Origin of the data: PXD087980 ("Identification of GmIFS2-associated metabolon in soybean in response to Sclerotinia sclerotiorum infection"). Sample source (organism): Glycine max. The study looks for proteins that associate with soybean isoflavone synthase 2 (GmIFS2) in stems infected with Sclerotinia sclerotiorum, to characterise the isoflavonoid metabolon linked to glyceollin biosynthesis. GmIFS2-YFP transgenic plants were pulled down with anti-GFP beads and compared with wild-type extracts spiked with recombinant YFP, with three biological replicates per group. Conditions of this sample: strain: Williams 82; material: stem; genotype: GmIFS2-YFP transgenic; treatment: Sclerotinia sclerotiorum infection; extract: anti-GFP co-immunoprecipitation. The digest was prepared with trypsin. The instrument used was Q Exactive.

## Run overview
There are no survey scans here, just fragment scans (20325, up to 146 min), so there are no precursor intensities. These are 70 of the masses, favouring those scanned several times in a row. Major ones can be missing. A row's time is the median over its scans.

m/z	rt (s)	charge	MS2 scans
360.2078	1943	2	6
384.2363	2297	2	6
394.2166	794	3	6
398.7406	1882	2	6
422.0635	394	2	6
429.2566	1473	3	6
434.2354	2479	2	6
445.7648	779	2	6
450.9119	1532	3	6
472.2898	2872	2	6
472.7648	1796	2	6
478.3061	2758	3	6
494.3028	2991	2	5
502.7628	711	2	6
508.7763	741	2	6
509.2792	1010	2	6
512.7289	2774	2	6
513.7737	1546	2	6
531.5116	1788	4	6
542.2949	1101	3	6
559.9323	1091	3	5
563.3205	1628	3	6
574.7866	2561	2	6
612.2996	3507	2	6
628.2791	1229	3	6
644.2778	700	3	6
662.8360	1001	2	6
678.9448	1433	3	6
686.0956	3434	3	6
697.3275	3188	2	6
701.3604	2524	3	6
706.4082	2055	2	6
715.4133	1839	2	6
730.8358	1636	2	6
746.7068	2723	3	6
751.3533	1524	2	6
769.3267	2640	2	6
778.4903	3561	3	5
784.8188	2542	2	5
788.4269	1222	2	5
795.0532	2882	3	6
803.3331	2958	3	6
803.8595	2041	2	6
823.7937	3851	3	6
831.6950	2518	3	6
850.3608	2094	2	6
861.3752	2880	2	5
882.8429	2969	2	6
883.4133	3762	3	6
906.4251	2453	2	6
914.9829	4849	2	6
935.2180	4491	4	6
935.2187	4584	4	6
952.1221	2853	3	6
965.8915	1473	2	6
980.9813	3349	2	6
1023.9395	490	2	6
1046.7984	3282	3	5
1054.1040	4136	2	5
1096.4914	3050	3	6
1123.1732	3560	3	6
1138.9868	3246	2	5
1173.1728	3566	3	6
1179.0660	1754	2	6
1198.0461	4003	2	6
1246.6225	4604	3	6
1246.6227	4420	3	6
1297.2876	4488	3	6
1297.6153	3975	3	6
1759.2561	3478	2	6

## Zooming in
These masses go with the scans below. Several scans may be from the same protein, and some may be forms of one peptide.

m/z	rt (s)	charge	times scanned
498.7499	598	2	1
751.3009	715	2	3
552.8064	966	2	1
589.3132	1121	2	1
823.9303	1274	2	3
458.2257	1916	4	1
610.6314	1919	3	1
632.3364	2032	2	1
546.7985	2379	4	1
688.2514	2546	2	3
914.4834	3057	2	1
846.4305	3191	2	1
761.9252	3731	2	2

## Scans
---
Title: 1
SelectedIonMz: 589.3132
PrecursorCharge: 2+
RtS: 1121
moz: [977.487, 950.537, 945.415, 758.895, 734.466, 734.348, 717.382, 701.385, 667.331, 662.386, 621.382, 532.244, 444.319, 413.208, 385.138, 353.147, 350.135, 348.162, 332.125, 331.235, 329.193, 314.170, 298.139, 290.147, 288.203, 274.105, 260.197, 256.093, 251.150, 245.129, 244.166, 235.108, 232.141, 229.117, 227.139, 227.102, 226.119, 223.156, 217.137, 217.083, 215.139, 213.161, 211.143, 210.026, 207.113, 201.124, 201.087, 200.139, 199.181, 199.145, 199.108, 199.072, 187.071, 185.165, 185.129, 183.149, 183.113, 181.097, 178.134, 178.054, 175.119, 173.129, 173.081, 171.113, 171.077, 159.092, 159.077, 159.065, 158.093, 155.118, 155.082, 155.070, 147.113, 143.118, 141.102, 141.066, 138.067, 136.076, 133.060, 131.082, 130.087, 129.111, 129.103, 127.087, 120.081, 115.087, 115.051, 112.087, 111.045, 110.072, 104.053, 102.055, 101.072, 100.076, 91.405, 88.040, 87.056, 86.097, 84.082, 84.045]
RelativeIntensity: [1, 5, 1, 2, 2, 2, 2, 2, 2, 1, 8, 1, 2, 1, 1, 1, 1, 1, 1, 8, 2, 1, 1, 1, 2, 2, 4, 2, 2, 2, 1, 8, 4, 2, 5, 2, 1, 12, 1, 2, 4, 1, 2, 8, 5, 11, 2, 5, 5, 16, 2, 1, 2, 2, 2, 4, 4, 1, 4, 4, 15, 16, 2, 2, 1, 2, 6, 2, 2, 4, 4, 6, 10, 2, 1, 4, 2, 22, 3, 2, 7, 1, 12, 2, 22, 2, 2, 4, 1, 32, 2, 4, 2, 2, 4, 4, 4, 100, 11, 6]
Peak labels: 147.113 [y_1 +K], 260.197 [y_2 +L], 331.235 [y_3 +A], 444.319 [y_4 +I], 662.386 [y_6 +SM], 977.487 [y_9 +DAE], 201.124 [b_2 +LS], 129.103 [y_1-H2O], 130.087 [y_1-NH3], 183.113 [b_2-H2O], 298.139 [b_3-H2O], 173.129 [a_2], 256.093 [internal SDA-H2O], 274.105 [internal SDA], 84.045 [immonium E-H2O], 84.082 [immonium K-NH3], 86.097 [immonium L/I], 88.040 [immonium D], 102.055 [immonium E], 104.053 [immonium M]
Rank 1: LSDAESMIALK
Estimated probability: 0.98
Source protein: Uncharacterized protein (LOC100776683, I1MZF9)

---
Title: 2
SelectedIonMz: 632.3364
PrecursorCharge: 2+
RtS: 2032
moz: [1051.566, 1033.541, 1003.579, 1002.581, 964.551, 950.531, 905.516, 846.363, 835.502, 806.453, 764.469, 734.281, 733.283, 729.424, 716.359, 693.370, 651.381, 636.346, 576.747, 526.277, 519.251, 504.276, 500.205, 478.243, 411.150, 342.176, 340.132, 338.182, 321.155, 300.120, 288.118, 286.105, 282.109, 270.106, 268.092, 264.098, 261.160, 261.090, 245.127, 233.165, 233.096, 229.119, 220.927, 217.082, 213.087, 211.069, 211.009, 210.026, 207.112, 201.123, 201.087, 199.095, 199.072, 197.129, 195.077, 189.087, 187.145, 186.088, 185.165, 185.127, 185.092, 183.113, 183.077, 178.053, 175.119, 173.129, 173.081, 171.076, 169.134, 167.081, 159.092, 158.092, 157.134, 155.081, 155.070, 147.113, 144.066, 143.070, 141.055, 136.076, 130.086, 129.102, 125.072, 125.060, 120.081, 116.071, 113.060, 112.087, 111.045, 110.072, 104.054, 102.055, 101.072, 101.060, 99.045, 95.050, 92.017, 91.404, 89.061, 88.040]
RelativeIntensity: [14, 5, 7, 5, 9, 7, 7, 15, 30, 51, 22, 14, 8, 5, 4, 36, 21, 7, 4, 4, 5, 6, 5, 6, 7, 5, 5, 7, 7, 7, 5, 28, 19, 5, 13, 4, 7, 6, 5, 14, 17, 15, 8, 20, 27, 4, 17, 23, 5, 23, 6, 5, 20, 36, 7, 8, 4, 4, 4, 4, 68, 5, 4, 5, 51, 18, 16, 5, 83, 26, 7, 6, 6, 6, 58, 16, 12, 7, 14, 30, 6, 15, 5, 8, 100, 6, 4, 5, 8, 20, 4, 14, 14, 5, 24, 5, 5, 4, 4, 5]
Peak labels: 175.119 [y_1 +R], 338.182 [y_2 +Y], 651.381 [y_5 +SIL], 764.469 [y_6 +I], 835.502 [y_7 +A], 964.551 [y_8 +E], 1051.566 [y_9 +S], 213.087 [b_2 +DP], 300.120 [b_3 +S], 500.205 [b_5 +EA], 158.092 [y_1-NH3], 321.155 [y_2-NH3], 195.077 [b_2-H2O], 282.109 [b_3-H2O], 411.150 [b_4-H2O], 88.040 [a_1], 185.092 [a_2], 288.118 [internal SEA], 102.055 [immonium E], 112.087 [immonium R-NH3], 136.076 [immonium Y]
Rank 1: DPSEAISILYR
Estimated probability: 0.99
Source protein: PCI domain-containing protein (C6TGF3)

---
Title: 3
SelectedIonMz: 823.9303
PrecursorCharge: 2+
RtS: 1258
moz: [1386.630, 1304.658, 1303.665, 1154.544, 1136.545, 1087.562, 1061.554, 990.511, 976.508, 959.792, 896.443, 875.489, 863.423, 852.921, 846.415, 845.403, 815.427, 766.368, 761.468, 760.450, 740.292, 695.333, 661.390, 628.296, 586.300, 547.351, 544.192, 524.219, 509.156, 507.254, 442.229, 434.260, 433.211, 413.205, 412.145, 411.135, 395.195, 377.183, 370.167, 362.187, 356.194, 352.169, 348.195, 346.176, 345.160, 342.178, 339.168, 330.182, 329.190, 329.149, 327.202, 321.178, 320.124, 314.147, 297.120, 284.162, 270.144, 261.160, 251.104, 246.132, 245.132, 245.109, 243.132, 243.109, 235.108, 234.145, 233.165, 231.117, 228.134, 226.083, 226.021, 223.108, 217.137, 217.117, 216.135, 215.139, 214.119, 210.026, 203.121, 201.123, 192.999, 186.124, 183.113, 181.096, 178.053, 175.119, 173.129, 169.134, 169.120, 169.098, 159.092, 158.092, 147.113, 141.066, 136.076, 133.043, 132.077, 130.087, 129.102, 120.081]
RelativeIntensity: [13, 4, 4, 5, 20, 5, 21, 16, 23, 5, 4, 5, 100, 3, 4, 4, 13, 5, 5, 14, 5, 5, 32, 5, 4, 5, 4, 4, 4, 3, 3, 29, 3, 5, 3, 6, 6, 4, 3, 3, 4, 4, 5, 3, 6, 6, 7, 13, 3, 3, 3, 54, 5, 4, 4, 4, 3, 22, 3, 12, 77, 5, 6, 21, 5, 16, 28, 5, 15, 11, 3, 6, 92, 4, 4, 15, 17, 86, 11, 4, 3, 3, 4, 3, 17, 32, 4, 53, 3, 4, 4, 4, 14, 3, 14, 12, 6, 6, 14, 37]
Peak labels: 147.113 [y_1 +K], 234.145 [y_2 +S], 321.178 [y_3 +S], 434.260 [y_4 +I], 547.351 [y_5 +I], 661.390 [y_7 +GG], 760.450 [y_8 +V], 875.489 [y_9 +D], 990.511 [y_10 +D], 1061.554 [y_11 +A], 1303.665 [y_13 +NQ], 245.132 [b_2 +IM], 586.300 [b_5 +VNQ], 129.102 [y_1-H2O], 130.087 [y_1-NH3], 216.135 [y_2-H2O], 217.117 [y_2-NH3], 217.137 [a_2], 815.427 [precursor-NH3++], 214.119 [internal VGG], 228.134 [internal GGI], 314.147 [internal NQA], 327.202 [internal VGGI], 329.149 [internal DVGG], 342.178 [internal VNQ], 345.160 [internal MVN], 1304.658 [y_13 M+1]
Rank 1: IMVNQADDVGGIISSK
Estimated probability: 0.99
Source protein: PCI domain-containing protein (C6TGF3)

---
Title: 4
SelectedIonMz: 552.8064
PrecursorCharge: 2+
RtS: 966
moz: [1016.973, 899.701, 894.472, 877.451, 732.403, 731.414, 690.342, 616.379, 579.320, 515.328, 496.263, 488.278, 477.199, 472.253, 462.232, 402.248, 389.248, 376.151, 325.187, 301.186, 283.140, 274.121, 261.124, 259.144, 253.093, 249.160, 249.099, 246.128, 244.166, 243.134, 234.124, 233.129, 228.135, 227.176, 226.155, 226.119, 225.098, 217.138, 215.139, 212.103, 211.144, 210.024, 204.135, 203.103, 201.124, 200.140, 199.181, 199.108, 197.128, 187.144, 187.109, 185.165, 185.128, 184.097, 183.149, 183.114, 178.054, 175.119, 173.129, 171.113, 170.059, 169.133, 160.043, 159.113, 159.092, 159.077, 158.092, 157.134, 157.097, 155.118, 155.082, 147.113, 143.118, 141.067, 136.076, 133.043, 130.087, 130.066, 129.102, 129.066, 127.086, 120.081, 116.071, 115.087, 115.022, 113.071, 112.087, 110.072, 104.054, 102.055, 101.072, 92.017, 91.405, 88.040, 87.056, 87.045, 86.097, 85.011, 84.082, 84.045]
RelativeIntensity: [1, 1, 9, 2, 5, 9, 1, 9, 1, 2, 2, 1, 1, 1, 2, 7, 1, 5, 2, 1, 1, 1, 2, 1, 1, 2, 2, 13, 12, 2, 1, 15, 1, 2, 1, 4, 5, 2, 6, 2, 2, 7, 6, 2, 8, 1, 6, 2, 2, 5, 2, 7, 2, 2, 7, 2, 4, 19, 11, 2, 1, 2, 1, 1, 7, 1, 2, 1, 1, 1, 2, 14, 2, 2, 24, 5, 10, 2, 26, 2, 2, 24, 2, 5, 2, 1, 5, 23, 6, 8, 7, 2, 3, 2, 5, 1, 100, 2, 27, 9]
Peak labels: 175.119 [y_1 +R], 402.248 [y_4 +GAV], 515.328 [y_5 +I], 616.379 [y_6 +T], 731.414 [y_7 +D], 894.472 [y_8 +Y], 496.263 [y_9++ +P], 211.144 [b_2 +LP], 158.092 [y_1-NH3], 877.451 [y_8-NH3], 183.149 [a_2], 228.135 [internal GAV], 376.151 [internal PYD], 477.199 [internal PYDT], 86.097 [immonium L/I], 88.040 [immonium D], 112.087 [immonium R-NH3], 136.076 [immonium Y]
Rank 1: LPYDTIGAVR
Estimated probability: 0.99
Source protein: Uncharacterized protein (LOC100776683, I1MZF9)

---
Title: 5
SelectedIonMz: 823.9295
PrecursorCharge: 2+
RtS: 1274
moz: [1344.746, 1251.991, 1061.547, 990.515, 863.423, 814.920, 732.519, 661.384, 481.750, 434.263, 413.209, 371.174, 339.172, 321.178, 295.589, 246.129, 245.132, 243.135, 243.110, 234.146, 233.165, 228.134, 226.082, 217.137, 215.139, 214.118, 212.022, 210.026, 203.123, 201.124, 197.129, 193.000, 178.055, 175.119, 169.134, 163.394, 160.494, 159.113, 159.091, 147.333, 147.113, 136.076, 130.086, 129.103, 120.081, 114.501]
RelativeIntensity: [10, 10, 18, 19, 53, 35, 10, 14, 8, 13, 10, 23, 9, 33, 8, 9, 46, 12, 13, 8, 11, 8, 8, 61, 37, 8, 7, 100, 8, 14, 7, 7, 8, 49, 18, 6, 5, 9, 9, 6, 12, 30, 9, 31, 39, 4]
The same precursor as scan 3 and at about the same time. Recurring here: that scan's b_2, y_1, y_2, y_3, y_4, y_7, y_10 and y_11.
Peak labels: 147.113 [y_1 +K], 234.146 [y_2 +S], 321.178 [y_3 +S], 434.263 [y_4 +I], 661.384 [y_7 +GGI], 990.515 [y_10 +DDV], 1061.547 [y_11 +A], 245.132 [b_2 +IM], 129.103 [y_1-H2O], 130.086 [y_1-NH3], 217.137 [a_2], 814.920 [precursor-H2O++], 214.118 [internal VGG], 228.134 [internal GGI]
Rank 1: IMVNQADDVGGIISSK
Estimated probability: 0.99
Source protein: PCI domain-containing protein (C6TGF3)

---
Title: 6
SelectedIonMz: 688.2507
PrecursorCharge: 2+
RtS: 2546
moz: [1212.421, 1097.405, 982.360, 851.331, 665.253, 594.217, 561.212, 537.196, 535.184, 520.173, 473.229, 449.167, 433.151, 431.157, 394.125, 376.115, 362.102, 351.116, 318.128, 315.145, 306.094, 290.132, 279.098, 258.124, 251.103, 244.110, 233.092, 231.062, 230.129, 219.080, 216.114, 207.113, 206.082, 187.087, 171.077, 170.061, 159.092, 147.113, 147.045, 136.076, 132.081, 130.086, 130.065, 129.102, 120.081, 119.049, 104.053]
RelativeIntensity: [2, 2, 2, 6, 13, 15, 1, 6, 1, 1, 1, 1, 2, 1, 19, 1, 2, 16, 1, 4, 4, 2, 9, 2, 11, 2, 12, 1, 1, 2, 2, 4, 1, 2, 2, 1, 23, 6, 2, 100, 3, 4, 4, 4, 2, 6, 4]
Peak labels: nothing assigned
Rank 1: unknown

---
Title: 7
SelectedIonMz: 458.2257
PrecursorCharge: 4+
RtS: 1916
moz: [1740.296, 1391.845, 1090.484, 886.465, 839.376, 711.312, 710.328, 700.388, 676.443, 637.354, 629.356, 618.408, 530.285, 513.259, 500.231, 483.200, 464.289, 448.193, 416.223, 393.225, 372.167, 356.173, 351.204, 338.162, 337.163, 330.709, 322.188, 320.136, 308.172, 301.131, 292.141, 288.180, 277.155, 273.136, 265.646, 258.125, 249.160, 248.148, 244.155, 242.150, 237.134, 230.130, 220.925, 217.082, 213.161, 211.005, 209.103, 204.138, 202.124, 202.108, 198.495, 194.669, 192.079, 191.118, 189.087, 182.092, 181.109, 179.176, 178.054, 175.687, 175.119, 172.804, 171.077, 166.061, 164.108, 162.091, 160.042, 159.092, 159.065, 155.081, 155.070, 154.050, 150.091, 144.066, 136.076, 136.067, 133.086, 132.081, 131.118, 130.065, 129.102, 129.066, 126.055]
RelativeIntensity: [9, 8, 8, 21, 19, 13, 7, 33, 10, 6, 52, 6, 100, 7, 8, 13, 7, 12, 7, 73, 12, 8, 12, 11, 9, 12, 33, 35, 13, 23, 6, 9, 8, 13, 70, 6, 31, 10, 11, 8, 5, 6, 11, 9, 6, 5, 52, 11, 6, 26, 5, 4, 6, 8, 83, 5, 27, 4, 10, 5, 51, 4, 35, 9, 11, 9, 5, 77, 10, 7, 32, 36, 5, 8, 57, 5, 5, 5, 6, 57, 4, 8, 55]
Peak labels: 175.119 [y_1 +R], 322.188 [y_2 +F], 393.225 [y_3 +A], 530.285 [y_4 +H], 265.646 [y_4++], 629.356 [y_5 +V], 700.388 [y_6 +A], 886.465 [y_7 +W], 217.082 [b_2 +SE], 513.259 [y_4-NH3], 710.328 [b_12-H2O++], 189.087 [a_2], 181.109 [internal AH-CO], 209.103 [internal AH], 230.130 [internal WA-CO], 237.134 [internal VH], 249.160 [internal YL-CO], 258.125 [internal WA], 273.136 [internal HY-CO], 277.155 [internal YL], 301.131 [internal HY], 308.172 [internal AVH], 337.163 [internal QAH], 356.173 [internal HAF], 372.167 [internal AHY], 136.076 [immonium Y], 159.092 [immonium W]
Rank 1: SEQAHYLDWAVHAFR
Estimated probability: 0.99
Source protein: 5-methyltetrahydropteroyltriglutamate--homocysteine S-methyltransferase (LOC100802039, A0A0R4J5Z8)

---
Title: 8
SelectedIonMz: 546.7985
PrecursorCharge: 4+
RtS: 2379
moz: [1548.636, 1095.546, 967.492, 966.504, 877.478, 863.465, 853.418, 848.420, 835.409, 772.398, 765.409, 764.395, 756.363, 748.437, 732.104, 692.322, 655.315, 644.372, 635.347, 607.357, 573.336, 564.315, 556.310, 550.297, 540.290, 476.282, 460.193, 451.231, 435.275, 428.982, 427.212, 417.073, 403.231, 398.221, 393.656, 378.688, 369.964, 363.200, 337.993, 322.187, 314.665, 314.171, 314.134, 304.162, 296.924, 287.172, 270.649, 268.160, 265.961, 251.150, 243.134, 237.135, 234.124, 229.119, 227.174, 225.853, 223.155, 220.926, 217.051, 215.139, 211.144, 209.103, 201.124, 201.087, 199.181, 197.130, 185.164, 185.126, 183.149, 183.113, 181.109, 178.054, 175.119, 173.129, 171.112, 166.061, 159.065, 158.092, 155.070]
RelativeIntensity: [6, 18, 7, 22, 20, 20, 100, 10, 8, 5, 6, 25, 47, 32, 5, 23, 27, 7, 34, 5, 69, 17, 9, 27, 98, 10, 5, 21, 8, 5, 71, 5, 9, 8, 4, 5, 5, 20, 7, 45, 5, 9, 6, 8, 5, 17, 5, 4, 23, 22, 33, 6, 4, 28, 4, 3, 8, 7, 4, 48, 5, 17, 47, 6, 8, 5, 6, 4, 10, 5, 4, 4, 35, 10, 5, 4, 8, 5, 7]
Peak labels: 175.119 [y_1 +R], 304.162 [y_2 +E], 403.231 [y_3 +V], 540.290 [y_4 +H], 270.649 [y_4++], 655.315 [y_5 +D], 756.363 [y_6 +T], 378.688 [y_6++], 853.418 [y_7 +P], 427.212 [y_7++], 966.504 [y_8 +L], 1095.546 [y_9 +E], 229.119 [b_2 +VE], 550.297 [b_5 +IAH], 863.465 [b_8 +IAE], 158.092 [y_1-NH3], 835.409 [y_7-H2O], 201.124 [a_2], 181.109 [internal AH-CO], 183.149 [internal LP-CO], 199.181 [internal LI-CO], 201.087 [internal AE], 209.103 [internal AH], 211.144 [internal LP], 215.139 [internal EI-CO], 223.155 [internal HI-CO], 227.174 [internal LI], 237.135 [internal HV], 243.134 [internal EI], 251.150 [internal HI], 314.134 [internal PTD], 314.171 [internal EIA], 322.187 [internal IAH], 435.275 [internal IAHI], 451.231 [internal EIAH]
Rank 1: VEIAHIAELIELPTDHVER
Estimated probability: 0.99
Source protein: PCI domain-containing protein (C6TGF3)

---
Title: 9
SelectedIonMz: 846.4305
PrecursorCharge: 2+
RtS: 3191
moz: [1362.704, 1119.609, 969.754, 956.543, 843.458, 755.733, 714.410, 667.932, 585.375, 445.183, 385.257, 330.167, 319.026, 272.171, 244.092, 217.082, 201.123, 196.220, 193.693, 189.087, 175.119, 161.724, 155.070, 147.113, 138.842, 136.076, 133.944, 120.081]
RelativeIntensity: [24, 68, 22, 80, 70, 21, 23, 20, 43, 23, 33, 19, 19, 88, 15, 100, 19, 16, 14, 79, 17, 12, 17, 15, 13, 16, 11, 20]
Peak labels: 175.119 [y_1 +R], 272.171 [y_2 +P], 385.257 [y_3 +L], 585.375 [y_5 +SL], 714.410 [y_6 +E], 843.458 [y_7 +E], 956.543 [y_8 +L], 1119.609 [y_9 +Y], 1362.704 [y_11 +DQ], 217.082 [b_2 +SE], 330.167 [b_3 +L], 189.087 [a_2], 201.123 [internal SL], 244.092 [internal DQ], 136.076 [immonium Y]
Rank 1: SELDQYLEESLLPR
Estimated probability: 0.99
Source protein: BED-type domain-containing protein (LOC106795489, K7M039)

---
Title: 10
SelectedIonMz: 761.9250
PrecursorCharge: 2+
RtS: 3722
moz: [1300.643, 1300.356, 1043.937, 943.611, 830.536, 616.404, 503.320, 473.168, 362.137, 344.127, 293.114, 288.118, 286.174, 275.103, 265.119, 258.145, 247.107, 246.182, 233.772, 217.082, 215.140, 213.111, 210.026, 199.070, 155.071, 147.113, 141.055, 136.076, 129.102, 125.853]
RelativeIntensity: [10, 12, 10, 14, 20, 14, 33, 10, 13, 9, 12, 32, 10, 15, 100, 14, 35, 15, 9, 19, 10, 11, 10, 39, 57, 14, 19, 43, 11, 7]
Peak labels: 147.113 [y_1 +K], 246.182 [y_2 +V], 503.320 [y_5 +SGL], 616.404 [y_6 +L], 830.536 [y_8 +TL], 943.611 [y_9 +L], 293.114 [b_2 +EY], 129.102 [y_1-H2O], 275.103 [b_2-H2O], 362.137 [b_3-H2O], 265.119 [a_2], 199.070 [internal SE-H2O], 215.140 [internal LT], 217.082 [internal SE], 258.145 [internal LSG], 286.174 [internal ALT], 288.118 [internal SEA], 136.076 [immonium Y]
Rank 1: EYSEALTLLSGLVK
Estimated probability: 0.99
Source protein: PCI domain-containing protein (C6TGF3)

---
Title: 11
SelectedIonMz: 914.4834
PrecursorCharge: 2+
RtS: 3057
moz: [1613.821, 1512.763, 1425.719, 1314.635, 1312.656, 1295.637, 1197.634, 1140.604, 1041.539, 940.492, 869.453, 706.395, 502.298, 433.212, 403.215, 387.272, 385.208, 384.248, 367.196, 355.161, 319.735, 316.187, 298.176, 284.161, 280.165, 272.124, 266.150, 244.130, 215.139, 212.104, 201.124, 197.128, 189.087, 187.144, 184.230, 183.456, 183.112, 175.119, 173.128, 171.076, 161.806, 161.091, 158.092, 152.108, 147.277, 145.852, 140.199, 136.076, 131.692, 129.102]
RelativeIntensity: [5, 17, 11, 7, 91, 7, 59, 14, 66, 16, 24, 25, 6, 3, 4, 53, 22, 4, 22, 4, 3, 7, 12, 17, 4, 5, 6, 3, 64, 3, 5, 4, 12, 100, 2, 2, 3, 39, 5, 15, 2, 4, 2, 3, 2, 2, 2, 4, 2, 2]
Peak labels: 175.119 [y_1 +R], 387.272 [y_3 +LV], 502.298 [y_4 +D], 706.395 [y_6 +GF], 869.453 [y_7 +Y], 940.492 [y_8 +A], 1041.539 [y_9 +T], 1140.604 [y_10 +V], 1197.634 [y_11 +G], 1312.656 [y_12 +N[Deamidated]], 1512.763 [y_14 +SL], 1613.821 [y_15 +T], 215.139 [b_2 +TL], 316.187 [b_3 +T], 403.215 [b_4 +S], 158.092 [y_1-NH3], 1295.637 [y_12-NH3], 197.128 [b_2-H2O], 298.176 [b_3-H2O], 385.208 [b_4-H2O], 187.144 [a_2], 161.091 [internal TS-CO], 171.076 [internal TS-H2O], 173.128 [internal SL-CO], 183.112 [internal SL-H2O], 189.087 [internal TS], 201.124 [internal SL], 272.124 [internal N[Deamidated]GV], 433.212 [internal GFDL], 136.076 [immonium Y]
Rank 1: TLTSLN[Deamidated]GVTAYGFDLVR
Estimated probability: 0.99
Source protein: 5-methyltetrahydropteroyltriglutamate--homocysteine S-methyltransferase (LOC100802039, A0A0R4J5Z8)

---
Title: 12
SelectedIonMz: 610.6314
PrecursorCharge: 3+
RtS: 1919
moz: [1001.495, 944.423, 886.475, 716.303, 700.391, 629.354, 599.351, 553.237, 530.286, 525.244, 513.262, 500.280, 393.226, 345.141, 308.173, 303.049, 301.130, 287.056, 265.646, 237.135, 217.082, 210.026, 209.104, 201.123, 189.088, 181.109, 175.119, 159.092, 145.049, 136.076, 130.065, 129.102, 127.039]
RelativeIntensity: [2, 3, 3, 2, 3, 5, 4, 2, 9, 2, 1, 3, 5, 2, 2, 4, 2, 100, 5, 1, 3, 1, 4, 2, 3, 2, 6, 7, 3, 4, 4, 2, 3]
The same neutral mass as scan 7, at another charge and at about the same time. The peaks in common include that scan's b_2, y_1, y_3, y_4, y_4++, y_5, y_6 and y_7.
Peak labels: 175.119 [y_1 +R], 393.226 [y_3 +AF], 530.286 [y_4 +H], 265.646 [y_4++], 629.354 [y_5 +V], 700.391 [y_6 +A], 886.475 [y_7 +W], 1001.495 [y_8 +D], 217.082 [b_2 +SE], 345.141 [b_3 +Q], 553.237 [b_5 +AH], 716.303 [b_6 +Y], 513.262 [y_4-NH3], 189.088 [a_2], 525.244 [a_5], 308.173 [internal AVH], 136.076 [immonium Y], 159.092 [immonium W]
Rank 1: SEQAHYLDWAVHAFR
Estimated probability: 0.99
Source protein: 5-methyltetrahydropteroyltriglutamate--homocysteine S-methyltransferase (LOC100802039, A0A0R4J5Z8)

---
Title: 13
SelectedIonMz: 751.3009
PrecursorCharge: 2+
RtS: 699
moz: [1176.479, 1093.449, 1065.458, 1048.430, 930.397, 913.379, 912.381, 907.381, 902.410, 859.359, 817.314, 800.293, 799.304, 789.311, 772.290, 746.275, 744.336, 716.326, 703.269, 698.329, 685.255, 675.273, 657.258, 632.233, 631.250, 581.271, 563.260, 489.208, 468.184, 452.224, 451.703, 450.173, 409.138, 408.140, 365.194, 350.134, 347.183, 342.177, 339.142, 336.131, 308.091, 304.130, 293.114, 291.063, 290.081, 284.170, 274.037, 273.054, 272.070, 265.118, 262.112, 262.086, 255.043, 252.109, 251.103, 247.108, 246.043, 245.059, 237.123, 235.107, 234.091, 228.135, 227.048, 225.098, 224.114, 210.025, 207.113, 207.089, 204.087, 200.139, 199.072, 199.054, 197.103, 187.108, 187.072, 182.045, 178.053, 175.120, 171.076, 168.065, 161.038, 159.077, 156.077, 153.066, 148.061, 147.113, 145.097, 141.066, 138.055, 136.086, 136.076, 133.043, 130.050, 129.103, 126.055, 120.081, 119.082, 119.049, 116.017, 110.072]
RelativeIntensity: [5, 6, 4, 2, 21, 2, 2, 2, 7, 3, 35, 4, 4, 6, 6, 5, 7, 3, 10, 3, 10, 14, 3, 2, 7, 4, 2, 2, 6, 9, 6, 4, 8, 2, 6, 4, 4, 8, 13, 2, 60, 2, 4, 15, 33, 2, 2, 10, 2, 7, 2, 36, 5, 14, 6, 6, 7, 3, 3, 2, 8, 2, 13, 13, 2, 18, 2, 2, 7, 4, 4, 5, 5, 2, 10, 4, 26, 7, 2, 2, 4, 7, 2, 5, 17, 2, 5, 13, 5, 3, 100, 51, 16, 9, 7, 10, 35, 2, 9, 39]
Peak labels: 148.061 [y_1 +E], 308.091 [y_2 +C[Carbamidomethyl]], 409.138 [y_3 +T], 187.072 [b_2 +AD], 350.134 [b_3 +Y], 703.269 [b_6 +ESH], 817.314 [b_7 +N], 930.397 [b_8 +L], 130.050 [y_1-H2O], 290.081 [y_2-H2O], 685.255 [b_6-H2O], 799.304 [b_7-H2O], 800.293 [b_7-NH3], 912.381 [b_8-H2O], 159.077 [a_2], 675.273 [a_6], 197.103 [internal SH-CO], 200.139 [internal NL-CO], 207.089 [internal SH-H2O], 224.114 [internal HN-CO], 225.098 [internal SH], 228.135 [internal NL], 234.091 [internal TC[Carbamidomethyl]-CO], 237.123 [internal YT-CO], 247.108 [internal YT-H2O], 252.109 [internal HN], 262.086 [internal TC[Carbamidomethyl]], 265.118 [internal YT], 293.114 [internal YE], 339.142 [internal SHN], 365.194 [internal HNL], 408.140 [internal DYE], 452.224 [internal SHNL], 468.184 [internal ESHN], 110.072 [immonium H], 133.043 [immonium C(cam)], 136.076 [immonium Y], 913.379 [b_8-H2O M+1]
Rank 1: ADYESHNLYTC[Carbamidomethyl]E
Estimated probability: 0.98

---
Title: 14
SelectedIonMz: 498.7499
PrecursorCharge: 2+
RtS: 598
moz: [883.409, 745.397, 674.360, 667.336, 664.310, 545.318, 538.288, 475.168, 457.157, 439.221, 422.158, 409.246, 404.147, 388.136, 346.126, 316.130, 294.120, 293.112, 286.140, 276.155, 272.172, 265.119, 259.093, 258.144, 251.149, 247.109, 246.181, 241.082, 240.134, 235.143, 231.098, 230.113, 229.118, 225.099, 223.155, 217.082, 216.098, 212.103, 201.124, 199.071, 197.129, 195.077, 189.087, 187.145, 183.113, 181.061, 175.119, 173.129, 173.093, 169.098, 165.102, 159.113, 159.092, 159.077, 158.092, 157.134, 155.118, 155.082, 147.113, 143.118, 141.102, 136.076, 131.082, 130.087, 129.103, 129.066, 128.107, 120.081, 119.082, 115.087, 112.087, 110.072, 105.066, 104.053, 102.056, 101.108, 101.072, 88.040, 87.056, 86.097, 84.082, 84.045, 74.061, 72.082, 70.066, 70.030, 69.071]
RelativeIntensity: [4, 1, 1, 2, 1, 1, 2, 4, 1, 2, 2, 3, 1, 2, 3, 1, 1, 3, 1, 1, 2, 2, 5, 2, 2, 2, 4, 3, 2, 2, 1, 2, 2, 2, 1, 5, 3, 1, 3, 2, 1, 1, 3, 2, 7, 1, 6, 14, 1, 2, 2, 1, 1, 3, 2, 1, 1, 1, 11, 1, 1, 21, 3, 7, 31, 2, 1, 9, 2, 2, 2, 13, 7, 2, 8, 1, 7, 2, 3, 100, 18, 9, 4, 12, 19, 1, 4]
Peak labels: 147.113 [y_1 +K], 246.181 [y_2 +V], 409.246 [y_3 +Y], 538.288 [y_4 +E], 667.336 [y_5 +E], 883.409 [y_7 +SE], 201.124 [b_2 +IS], 129.103 [y_1-H2O], 130.087 [y_1-NH3], 183.113 [b_2-H2O], 173.129 [a_2], 189.087 [internal SE-CO], 199.071 [internal SE-H2O], 217.082 [internal SE], 231.098 [internal EE-CO], 241.082 [internal EE-H2O], 259.093 [internal EE], 265.119 [internal EY-CO], 293.112 [internal EY], 346.126 [internal SEE], 388.136 [internal EEE], 404.147 [internal EEY-H2O], 422.158 [internal EEY], 475.168 [internal SEEE], 72.082 [immonium V], 84.045 [immonium E-H2O], 84.082 [immonium K-NH3], 86.097 [immonium L/I], 101.108 [immonium K], 102.056 [immonium E], 136.076 [immonium Y]
Rank 1: ISEEEYVK
Estimated probability: 0.99
Source protein: 5-methyltetrahydropteroyltriglutamate--homocysteine S-methyltransferase (LOC100802039, A0A0R4J5Z8)

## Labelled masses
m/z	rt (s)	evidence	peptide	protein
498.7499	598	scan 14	ISEEEYVK	5-methyltetrahydropteroyltriglutamate--homocysteine S-methyltransferase (A0A0R4J5Z8)
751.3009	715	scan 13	ADYESHNLYTC[Carbamidomethyl]E	-
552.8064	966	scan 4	LPYDTIGAVR	Uncharacterized protein (I1MZF9)
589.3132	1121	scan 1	LSDAESMIALK	Uncharacterized protein (I1MZF9)
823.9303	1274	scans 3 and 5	IMVNQADDVGGIISSK	PCI domain-containing protein (C6TGF3)
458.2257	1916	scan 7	SEQAHYLDWAVHAFR	5-methyltetrahydropteroyltriglutamate--homocysteine S-methyltransferase (A0A0R4J5Z8)
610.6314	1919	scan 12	SEQAHYLDWAVHAFR	5-methyltetrahydropteroyltriglutamate--homocysteine S-methyltransferase (A0A0R4J5Z8)
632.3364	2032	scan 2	DPSEAISILYR	PCI domain-containing protein (C6TGF3)
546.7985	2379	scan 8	VEIAHIAELIELPTDHVER	PCI domain-containing protein (C6TGF3)
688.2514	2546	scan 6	no label	-
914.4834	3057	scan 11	TLTSLN[Deamidated]GVTAYGFDLVR	5-methyltetrahydropteroyltriglutamate--homocysteine S-methyltransferase (A0A0R4J5Z8)
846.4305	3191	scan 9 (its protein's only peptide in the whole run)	SELDQYLEESLLPR	BED-type domain-containing protein (K7M039) (rests on one peptide)
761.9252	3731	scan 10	EYSEALTLLSGLVK	PCI domain-containing protein (C6TGF3)

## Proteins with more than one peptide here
- Scans 1 and 4: 2 peptides of Uncharacterized protein (LOC100776683, I1MZF9). These scans cover residues 389-399 and 670-679 of its 746 residues.
- Scans 2, 3, 5, 8 and 10: 4 peptides of PCI domain-containing protein (C6TGF3). These scans cover residues 21-31, 142-155, 258-273 and 344-362 of its 487 residues.
- Scans 7, 11, 12 and 14: 3 peptides of 5-methyltetrahydropteroyltriglutamate--homocysteine S-methyltransferase (LOC100802039, A0A0R4J5Z8). These scans cover residues 254-270, 458-465 and 618-632 of its 763 residues.